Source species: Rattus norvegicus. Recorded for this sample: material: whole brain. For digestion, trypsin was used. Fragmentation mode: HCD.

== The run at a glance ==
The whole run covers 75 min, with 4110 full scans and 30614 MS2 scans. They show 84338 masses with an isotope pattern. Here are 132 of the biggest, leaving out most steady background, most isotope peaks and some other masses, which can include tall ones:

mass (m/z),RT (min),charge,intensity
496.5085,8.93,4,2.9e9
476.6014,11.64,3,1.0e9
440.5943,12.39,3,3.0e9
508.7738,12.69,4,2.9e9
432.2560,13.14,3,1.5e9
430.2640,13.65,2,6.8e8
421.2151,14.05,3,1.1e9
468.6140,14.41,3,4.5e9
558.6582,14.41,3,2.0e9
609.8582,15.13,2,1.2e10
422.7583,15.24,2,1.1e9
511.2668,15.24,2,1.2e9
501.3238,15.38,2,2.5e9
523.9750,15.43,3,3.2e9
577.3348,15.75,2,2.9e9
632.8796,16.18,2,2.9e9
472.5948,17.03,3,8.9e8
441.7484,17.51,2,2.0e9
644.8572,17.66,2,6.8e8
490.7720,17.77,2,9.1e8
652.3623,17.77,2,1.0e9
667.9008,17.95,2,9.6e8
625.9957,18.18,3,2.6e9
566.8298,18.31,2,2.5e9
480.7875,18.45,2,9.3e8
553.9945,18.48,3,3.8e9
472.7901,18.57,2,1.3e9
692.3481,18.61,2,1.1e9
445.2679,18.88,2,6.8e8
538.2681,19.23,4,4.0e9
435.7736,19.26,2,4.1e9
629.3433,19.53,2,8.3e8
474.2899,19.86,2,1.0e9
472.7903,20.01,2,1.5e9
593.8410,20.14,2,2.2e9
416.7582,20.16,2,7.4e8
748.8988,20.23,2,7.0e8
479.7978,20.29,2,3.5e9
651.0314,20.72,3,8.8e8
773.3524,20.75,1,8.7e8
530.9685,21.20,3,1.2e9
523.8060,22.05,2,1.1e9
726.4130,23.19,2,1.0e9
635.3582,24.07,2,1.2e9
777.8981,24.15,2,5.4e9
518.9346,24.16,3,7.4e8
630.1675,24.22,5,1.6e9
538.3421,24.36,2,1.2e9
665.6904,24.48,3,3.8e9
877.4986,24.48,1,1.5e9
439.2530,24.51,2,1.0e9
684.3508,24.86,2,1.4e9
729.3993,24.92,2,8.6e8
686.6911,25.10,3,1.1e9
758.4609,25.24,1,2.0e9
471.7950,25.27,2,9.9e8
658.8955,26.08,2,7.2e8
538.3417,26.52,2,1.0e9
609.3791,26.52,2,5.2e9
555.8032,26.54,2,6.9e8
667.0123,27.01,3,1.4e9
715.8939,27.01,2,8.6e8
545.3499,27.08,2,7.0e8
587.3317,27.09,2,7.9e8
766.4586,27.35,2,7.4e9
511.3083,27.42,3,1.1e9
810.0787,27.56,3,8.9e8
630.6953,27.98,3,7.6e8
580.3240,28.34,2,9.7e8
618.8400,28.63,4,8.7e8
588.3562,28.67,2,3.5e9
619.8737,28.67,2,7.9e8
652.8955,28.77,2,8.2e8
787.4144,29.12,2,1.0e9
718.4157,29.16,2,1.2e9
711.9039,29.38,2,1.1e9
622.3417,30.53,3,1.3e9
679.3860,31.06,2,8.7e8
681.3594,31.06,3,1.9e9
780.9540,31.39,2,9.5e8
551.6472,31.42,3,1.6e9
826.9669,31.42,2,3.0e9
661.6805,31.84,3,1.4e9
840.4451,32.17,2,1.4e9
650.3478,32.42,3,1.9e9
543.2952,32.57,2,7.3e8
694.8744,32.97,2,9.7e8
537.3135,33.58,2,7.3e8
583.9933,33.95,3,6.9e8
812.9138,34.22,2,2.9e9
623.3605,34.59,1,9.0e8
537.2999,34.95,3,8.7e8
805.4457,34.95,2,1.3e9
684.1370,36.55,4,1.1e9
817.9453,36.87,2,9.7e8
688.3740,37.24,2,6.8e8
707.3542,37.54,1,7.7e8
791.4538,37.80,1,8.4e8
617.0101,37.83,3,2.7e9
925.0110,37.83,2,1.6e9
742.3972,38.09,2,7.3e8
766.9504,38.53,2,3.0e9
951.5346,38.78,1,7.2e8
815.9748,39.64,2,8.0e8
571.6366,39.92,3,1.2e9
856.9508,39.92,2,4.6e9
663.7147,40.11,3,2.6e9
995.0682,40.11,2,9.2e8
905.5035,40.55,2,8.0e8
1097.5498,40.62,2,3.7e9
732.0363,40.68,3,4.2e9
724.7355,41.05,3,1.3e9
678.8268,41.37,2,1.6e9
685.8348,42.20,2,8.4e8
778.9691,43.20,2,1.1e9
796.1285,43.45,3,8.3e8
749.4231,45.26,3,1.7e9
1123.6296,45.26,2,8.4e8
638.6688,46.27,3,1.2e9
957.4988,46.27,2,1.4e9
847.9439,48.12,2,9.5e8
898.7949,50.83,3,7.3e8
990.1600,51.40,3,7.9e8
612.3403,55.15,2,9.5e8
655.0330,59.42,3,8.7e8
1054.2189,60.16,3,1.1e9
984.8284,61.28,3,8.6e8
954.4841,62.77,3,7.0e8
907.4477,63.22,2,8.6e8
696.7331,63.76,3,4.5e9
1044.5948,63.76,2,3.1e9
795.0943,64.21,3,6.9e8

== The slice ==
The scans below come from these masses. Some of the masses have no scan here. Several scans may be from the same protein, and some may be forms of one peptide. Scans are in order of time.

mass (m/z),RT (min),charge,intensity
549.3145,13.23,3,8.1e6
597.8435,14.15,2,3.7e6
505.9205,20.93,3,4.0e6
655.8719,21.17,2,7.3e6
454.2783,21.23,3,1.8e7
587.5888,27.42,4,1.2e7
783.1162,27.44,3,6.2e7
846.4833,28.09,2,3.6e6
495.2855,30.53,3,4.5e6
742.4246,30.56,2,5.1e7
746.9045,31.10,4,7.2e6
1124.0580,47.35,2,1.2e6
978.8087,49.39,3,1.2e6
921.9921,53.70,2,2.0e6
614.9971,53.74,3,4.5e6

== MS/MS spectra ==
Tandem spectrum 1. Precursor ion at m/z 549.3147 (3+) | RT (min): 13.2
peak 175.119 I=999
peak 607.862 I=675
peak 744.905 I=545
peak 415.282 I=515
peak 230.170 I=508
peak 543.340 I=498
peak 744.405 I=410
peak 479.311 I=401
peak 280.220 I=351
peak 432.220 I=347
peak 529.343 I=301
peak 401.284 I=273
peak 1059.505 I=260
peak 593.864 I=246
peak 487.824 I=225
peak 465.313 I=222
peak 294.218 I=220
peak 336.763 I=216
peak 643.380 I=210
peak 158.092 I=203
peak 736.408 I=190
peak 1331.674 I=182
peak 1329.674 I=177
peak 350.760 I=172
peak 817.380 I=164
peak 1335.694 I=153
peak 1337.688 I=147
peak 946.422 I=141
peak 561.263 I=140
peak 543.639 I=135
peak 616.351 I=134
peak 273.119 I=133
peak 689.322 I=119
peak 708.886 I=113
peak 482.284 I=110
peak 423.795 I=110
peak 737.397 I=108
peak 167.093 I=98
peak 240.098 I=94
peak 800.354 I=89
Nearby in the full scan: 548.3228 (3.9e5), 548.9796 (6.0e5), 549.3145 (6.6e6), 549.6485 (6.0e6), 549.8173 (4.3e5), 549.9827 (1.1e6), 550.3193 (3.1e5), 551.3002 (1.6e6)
Match: [+229.1629]-K[+229.1629]LEQQEAADR, 99%
Assigned peaks: 175.12: y1, 432.22: y4, 561.26: y5, 689.32: y6, 817.38: y7, 946.42: y8, 1059.51: y9, 294.22: b1²⁺, 350.76: b2²⁺, 415.28: b3²⁺, 479.31: b4²⁺, 543.34: b5²⁺, 607.86: b6²⁺, 643.38: b7²⁺, 736.41: b9²⁺, 158.09: y1-NH3, 273.12: y2-NH3, 800.35: y7-NH3, 543.64: parent-NH3³⁺, 230.17: tag ion

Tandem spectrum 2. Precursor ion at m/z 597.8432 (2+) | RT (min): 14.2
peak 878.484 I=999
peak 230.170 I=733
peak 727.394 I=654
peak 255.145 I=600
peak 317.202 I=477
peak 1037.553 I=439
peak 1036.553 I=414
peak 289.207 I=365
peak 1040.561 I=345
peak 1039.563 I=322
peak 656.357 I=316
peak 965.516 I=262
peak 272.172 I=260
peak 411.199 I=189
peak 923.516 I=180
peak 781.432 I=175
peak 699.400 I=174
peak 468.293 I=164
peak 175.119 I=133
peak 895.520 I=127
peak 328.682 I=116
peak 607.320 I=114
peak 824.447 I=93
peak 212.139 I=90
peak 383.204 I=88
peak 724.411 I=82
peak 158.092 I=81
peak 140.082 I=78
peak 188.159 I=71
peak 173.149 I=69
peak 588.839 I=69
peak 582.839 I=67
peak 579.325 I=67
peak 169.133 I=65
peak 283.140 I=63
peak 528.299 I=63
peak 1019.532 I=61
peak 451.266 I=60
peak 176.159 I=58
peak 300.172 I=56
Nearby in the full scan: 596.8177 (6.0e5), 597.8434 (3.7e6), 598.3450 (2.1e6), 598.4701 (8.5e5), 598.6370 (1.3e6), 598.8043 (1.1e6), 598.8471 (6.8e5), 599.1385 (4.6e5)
Match: [+229.1629]-SPGGAGAPVPR, 99%
Assigned peaks: 175.12: y1, 272.17: y2, 468.29: y4, 724.41: y8, 781.43: y9, 878.48: y10, 317.20: b1, 528.30: b4, 656.36: b6, 727.39: b7, 824.45: b8, 923.52: b9, 158.09: y1-NH3, 255.15: y2-NH3, 451.27: y4-NH3, 579.33: y6-NH3, 289.21: a1, 699.40: a7, 895.52: a9, 588.84: parent-H2O²⁺, 283.14: int PGGA, 411.20: int PGGAGA, 230.17: tag ion

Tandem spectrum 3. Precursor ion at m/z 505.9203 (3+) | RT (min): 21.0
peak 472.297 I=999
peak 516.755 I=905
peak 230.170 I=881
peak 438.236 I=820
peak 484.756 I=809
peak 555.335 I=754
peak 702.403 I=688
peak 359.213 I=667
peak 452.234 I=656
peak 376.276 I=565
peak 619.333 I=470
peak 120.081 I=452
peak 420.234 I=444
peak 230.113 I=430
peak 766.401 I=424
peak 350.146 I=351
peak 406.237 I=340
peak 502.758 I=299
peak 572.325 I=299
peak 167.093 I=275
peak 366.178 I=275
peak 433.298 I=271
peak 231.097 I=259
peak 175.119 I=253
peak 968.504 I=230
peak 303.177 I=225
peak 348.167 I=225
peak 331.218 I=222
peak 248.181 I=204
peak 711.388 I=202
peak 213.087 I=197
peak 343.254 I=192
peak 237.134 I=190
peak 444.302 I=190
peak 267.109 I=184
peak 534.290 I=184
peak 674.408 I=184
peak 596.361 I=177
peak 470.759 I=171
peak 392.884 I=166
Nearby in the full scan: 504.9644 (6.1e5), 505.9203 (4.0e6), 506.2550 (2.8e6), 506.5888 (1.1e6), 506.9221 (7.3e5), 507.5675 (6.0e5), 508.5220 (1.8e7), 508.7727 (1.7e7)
Match: [+229.1629]-ELM[+15.9949]FHEVHQT, 99%
Assigned peaks: 359.21: b1, 472.30: b2, 619.33: b3, 766.40: b4, 452.23: b5²⁺, 516.76: b6²⁺, 230.11: y2-H2O, 231.10: y2-NH3, 555.34: b3-CH4SO, 702.40: b4-CH4SO, 968.50: b6-CH4SO, 331.22: a1, 444.30: a2, 348.17: int HEV-H2O, 366.18: int HEV, 120.08: imm. F, 230.17: tag ion

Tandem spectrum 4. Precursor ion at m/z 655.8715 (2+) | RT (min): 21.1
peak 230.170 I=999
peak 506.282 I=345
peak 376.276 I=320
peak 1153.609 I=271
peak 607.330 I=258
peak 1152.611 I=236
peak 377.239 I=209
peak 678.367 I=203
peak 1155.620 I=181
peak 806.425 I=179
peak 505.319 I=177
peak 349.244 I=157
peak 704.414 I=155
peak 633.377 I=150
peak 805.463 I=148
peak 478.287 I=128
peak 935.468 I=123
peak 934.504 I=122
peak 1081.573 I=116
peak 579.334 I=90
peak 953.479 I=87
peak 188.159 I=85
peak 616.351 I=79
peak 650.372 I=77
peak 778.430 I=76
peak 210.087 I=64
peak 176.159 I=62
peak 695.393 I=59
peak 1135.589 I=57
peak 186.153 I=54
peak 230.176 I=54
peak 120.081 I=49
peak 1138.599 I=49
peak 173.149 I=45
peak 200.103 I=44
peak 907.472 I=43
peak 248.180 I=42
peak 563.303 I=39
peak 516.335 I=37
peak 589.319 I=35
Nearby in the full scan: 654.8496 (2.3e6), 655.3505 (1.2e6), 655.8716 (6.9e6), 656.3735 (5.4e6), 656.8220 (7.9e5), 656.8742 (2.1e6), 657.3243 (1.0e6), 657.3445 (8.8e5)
Match: [+229.1629]-FETAQEK[+229.1629], 99%
Assigned peaks: 376.28: y1, 505.32: y2, 633.38: y3, 704.41: y4, 805.46: y5, 934.50: y6, 377.24: b1, 506.28: b2, 607.33: b3, 678.37: b4, 806.43: b5, 935.47: b6, 616.35: y3-NH3, 589.32: b3-H2O, 349.24: a1, 478.29: a2, 579.33: a3, 650.37: a4, 778.43: a5, 907.47: a6, 200.10: int AQ, 120.08: imm. F, 230.17: tag ion

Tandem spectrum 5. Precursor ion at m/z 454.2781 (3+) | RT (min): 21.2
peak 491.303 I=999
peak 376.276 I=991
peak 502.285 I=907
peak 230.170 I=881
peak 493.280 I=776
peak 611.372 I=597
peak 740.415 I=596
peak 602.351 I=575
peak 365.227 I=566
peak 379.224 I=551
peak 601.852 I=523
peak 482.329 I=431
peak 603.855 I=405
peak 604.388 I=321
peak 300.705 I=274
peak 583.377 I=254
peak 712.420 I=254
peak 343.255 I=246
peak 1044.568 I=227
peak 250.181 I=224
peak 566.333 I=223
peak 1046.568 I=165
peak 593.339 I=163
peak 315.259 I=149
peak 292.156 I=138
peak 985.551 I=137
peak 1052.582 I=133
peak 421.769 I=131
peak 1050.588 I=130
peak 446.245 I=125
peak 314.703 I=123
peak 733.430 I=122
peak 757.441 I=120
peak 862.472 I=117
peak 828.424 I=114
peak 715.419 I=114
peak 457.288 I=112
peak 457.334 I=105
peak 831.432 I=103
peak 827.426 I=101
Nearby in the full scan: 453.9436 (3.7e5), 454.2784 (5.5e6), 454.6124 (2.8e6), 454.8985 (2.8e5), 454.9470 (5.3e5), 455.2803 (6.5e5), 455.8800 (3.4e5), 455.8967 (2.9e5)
Match: [+229.1629]-IREEIDK[+229.1629], 99%
Assigned peaks: 376.28: y1, 491.30: y2, 604.39: y3, 733.43: y4, 862.47: y5, 343.26: b1, 250.18: b2²⁺, 314.70: b3²⁺, 757.44: b4, 379.22: b4²⁺, 985.55: b6, 493.28: b6²⁺, 715.42: y4-H2O, 482.33: b2-NH3, 611.37: b3-NH3, 740.42: b4-NH3, 315.26: a1, 230.17: tag ion

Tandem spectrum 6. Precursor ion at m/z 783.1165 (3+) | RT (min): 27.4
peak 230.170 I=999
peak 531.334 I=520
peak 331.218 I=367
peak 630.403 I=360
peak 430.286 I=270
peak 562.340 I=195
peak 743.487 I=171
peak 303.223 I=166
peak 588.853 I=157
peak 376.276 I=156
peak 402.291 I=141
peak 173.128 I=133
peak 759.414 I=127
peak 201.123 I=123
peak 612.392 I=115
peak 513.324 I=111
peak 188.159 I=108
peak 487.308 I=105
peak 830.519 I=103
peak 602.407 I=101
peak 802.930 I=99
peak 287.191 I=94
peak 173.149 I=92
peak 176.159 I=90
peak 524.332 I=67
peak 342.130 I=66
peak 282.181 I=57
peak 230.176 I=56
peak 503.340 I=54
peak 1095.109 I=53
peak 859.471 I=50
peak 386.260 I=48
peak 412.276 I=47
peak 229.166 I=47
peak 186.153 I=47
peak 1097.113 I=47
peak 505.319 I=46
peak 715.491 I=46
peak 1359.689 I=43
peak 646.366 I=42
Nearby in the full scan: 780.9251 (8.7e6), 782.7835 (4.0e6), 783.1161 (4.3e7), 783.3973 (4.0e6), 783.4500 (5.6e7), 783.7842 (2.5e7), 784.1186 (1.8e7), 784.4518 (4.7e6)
Match: [+229.1629]-TVTVISPEDEQK[+229.1629]GEK[+229.1629], 99%
Assigned peaks: 376.28: y1, 505.32: y2, 562.34: y3, 524.33: y5²⁺, 588.85: y6²⁺, 646.37: y7²⁺, 759.41: y9²⁺, 802.93: y10²⁺, 859.47: y11²⁺, 331.22: b1, 430.29: b2, 531.33: b3, 630.40: b4, 743.49: b5, 830.52: b6, 487.31: y2-H2O, 412.28: b2-H2O, 513.32: b3-H2O, 612.39: b4-H2O, 303.22: a1, 402.29: a2, 503.34: a3, 602.41: a4, 715.49: a5, 173.13: int VT-CO, 201.12: int VT, 342.13: int PED, 230.17: tag ion

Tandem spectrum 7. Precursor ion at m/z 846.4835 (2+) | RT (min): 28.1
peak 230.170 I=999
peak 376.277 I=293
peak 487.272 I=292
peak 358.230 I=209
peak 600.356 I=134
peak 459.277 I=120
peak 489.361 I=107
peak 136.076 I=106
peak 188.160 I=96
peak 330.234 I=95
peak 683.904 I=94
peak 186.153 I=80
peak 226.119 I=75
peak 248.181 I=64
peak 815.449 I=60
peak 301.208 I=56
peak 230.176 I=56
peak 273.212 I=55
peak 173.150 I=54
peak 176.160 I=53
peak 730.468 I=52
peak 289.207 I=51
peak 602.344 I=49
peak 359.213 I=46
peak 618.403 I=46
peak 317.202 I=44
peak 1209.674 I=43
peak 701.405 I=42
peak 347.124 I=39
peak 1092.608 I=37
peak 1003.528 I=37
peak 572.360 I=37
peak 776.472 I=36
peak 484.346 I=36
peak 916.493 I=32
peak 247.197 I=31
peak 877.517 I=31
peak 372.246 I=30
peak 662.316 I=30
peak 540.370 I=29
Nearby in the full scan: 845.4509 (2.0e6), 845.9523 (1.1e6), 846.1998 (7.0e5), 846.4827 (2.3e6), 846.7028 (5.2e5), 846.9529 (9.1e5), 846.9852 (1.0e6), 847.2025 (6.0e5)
Match: [+229.1629]-QELTNTSAELK[+229.1629], 99%
Assigned peaks: 376.28: y1, 489.36: y2, 618.40: y3, 776.47: y5, 877.52: y6, 1092.61: y8, 358.23: b1, 487.27: b2, 600.36: b3, 701.41: b4, 815.45: b5, 916.49: b6, 1003.53: b7, 330.23: a1, 459.28: a2, 572.36: a3, 230.17: tag ion

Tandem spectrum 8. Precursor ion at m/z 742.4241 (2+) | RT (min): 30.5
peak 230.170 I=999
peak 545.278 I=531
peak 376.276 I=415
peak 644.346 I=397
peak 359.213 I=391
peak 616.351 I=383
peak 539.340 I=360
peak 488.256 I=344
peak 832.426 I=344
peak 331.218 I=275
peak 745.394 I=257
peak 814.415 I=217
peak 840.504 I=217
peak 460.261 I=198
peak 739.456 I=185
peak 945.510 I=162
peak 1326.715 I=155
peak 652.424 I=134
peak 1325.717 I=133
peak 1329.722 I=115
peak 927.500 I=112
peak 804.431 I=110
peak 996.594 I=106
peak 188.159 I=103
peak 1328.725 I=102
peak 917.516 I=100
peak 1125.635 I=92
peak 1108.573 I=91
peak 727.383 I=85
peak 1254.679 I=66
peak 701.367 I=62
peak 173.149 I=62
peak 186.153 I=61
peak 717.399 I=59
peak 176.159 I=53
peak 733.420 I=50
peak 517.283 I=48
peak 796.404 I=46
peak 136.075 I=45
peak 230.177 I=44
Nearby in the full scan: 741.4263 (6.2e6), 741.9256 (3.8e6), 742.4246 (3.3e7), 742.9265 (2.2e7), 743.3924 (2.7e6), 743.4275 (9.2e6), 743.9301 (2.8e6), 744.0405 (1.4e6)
Match: [+229.1629]-EEGVTSLYK[+229.1629], 99%
Assigned peaks: 376.28: y1, 539.34: y2, 652.42: y3, 739.46: y4, 840.50: y5, 996.59: y7, 1125.64: y8, 359.21: b1, 488.26: b2, 545.28: b3, 644.35: b4, 745.39: b5, 832.43: b6, 945.51: b7, 1108.57: b8, 727.38: b5-H2O, 814.42: b6-H2O, 927.50: b7-H2O, 331.22: a1, 460.26: a2, 517.28: a3, 616.35: a4, 717.40: a5, 804.43: a6, 917.52: a7, 733.42: parent-H2O²⁺, 136.08: imm. Y, 230.17: tag ion

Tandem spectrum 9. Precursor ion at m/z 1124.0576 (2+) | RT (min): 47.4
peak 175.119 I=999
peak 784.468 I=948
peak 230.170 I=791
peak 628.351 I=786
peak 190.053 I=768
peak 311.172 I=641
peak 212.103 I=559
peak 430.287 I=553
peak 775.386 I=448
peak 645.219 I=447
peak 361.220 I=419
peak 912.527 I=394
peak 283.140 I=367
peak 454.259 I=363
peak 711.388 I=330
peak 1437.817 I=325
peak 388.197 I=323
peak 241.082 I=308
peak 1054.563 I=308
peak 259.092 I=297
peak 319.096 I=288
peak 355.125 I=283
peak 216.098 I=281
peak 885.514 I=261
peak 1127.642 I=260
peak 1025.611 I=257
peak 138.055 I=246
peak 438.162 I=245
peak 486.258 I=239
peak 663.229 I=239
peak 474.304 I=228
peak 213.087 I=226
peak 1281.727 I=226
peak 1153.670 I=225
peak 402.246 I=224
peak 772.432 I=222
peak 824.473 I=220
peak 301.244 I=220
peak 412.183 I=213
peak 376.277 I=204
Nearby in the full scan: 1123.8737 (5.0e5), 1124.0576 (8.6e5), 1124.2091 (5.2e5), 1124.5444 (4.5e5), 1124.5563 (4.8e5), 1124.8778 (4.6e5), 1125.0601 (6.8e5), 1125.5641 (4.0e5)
Match: [+42.0106]-M[+15.9949]EENTFGVQQIQPNVISVR, 99%
Assigned peaks: 175.12: y1, 361.22: y3, 474.30: y4, 784.47: y7, 912.53: y8, 1025.61: y9, 1153.67: y10, 1281.73: y11, 1437.82: y13, 190.05: b1, 319.10: b2, 663.23: b5, 645.22: b5-H2O, 311.17: int PNV

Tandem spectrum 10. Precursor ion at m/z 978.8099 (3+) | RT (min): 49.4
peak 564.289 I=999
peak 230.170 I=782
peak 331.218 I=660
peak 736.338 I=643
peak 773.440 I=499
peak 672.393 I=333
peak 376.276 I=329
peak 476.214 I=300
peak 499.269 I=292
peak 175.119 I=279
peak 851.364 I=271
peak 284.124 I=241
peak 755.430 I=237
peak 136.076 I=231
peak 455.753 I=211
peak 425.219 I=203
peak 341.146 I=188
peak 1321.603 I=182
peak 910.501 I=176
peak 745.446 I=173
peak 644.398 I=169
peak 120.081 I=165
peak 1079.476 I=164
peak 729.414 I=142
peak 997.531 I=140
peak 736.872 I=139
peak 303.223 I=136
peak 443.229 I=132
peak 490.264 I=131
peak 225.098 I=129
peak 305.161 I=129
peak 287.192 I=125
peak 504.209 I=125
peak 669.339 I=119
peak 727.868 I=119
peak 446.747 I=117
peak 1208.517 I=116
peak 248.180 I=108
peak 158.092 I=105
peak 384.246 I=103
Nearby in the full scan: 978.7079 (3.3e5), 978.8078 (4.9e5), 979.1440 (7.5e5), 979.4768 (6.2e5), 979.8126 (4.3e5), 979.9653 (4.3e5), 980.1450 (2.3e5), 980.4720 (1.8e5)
Match: [+229.1629]-TPPFTHSPADGYILELDDGDGGQFR, 99%
Assigned peaks: 175.12: y1, 564.29: y5, 736.34: y7, 851.36: y8, 1079.48: y10, 1208.52: y11, 1321.60: y12, 331.22: b1, 672.39: b4, 773.44: b5, 910.50: b6, 455.75: b6²⁺, 997.53: b7, 499.27: b7²⁺, 669.34: b11²⁺, 158.09: y1-NH3, 305.16: y2-NH3, 755.43: b5-H2O, 446.75: b6-H2O²⁺, 490.26: b7-H2O²⁺, 303.22: a1, 644.40: a4, 745.45: a5, 225.10: int HS, 284.12: int PAD, 341.15: int PADG, 443.23: int PPFT, 504.21: int PADGY, 120.08: imm. F, 136.08: imm. Y, 230.17: tag ion

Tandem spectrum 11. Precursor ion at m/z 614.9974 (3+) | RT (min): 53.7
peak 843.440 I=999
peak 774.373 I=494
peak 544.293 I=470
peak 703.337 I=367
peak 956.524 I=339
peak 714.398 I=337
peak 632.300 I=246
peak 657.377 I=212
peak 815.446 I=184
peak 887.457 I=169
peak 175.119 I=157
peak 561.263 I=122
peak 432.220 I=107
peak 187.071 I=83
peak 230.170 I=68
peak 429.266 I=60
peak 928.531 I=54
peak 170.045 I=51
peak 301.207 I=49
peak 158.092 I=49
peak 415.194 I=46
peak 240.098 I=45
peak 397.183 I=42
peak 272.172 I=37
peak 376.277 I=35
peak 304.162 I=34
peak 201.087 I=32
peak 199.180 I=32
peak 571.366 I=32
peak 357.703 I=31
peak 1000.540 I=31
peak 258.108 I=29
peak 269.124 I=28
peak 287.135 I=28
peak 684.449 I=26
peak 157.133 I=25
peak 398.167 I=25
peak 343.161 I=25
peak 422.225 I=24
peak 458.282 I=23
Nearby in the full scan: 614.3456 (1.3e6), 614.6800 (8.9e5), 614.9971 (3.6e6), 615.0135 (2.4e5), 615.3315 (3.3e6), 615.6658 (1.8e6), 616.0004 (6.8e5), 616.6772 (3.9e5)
Match: [+229.1629]-AQDLGELLAAAEQER, 99%
Assigned peaks: 175.12: y1, 304.16: y2, 432.22: y3, 561.26: y4, 632.30: y5, 703.34: y6, 774.37: y7, 887.46: y8, 1000.54: y9, 301.21: b1, 429.27: b2, 544.29: b3, 657.38: b4, 714.40: b5, 843.44: b6, 956.52: b7, 158.09: y1-NH3, 287.14: y2-NH3, 415.19: y3-NH3, 815.45: a6, 928.53: a7, 187.07: int GE, 201.09: int AE, 240.10: int EQ-H2O, 258.11: int EQ, 343.16: int AAAE, 230.17: tag ion

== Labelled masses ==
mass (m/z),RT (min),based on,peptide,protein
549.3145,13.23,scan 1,[+229.1629]-K[+229.1629]LEQQEAADR,Lrrc45
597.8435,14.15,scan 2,[+229.1629]-SPGGAGAPVPR,Trim67
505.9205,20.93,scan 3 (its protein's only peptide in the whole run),[+229.1629]-ELM[+15.9949]FHEVHQT,Coq10a (rests on one peptide)
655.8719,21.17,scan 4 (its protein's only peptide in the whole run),[+229.1629]-FETAQEK[+229.1629],Ece2 (rests on one peptide)
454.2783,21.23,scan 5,[+229.1629]-IREEIDK[+229.1629],Septin5
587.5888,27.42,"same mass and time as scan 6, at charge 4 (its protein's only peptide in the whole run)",[+229.1629]-TVTVISPEDEQK[+229.1629]GEK[+229.1629],SBF1/SBF2 domain-containing protein (A6IZL7) (rests on one peptide)
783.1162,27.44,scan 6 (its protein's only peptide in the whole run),[+229.1629]-TVTVISPEDEQK[+229.1629]GEK[+229.1629],SBF1/SBF2 domain-containing protein (A6IZL7) (rests on one peptide)
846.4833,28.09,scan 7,[+229.1629]-QELTNTSAELK[+229.1629],Lrrc45
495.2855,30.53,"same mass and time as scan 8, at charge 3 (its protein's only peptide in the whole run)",[+229.1629]-EEGVTSLYK[+229.1629],Slc25a20 (rests on one peptide)
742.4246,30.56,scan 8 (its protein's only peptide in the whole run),[+229.1629]-EEGVTSLYK[+229.1629],Slc25a20 (rests on one peptide)
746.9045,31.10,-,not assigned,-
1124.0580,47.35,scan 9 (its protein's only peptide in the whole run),[+42.0106]-M[+15.9949]EENTFGVQQIQPNVISVR,Nos1 (rests on one peptide)
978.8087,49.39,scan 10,[+229.1629]-TPPFTHSPADGYILELDDGDGGQFR,Trim67
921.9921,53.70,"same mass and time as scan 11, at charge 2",[+229.1629]-AQDLGELLAAAEQER,Lrrc45
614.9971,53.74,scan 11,[+229.1629]-AQDLGELLAAAEQER,Lrrc45

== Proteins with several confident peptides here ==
- Scans 1, 7 and 11: 3 peptides of Leucine rich repeat containing 45 (Lrrc45, A0A0G2K878). These scans cover residues 384-398, 410-419 and 460-470 of its 735 residues.
- Scans 2 and 10: 2 peptides of Tripartite motif-containing 67 (Trim67, D3ZTX1). These scans cover residues 277-287 and 525-549 of its 772 residues.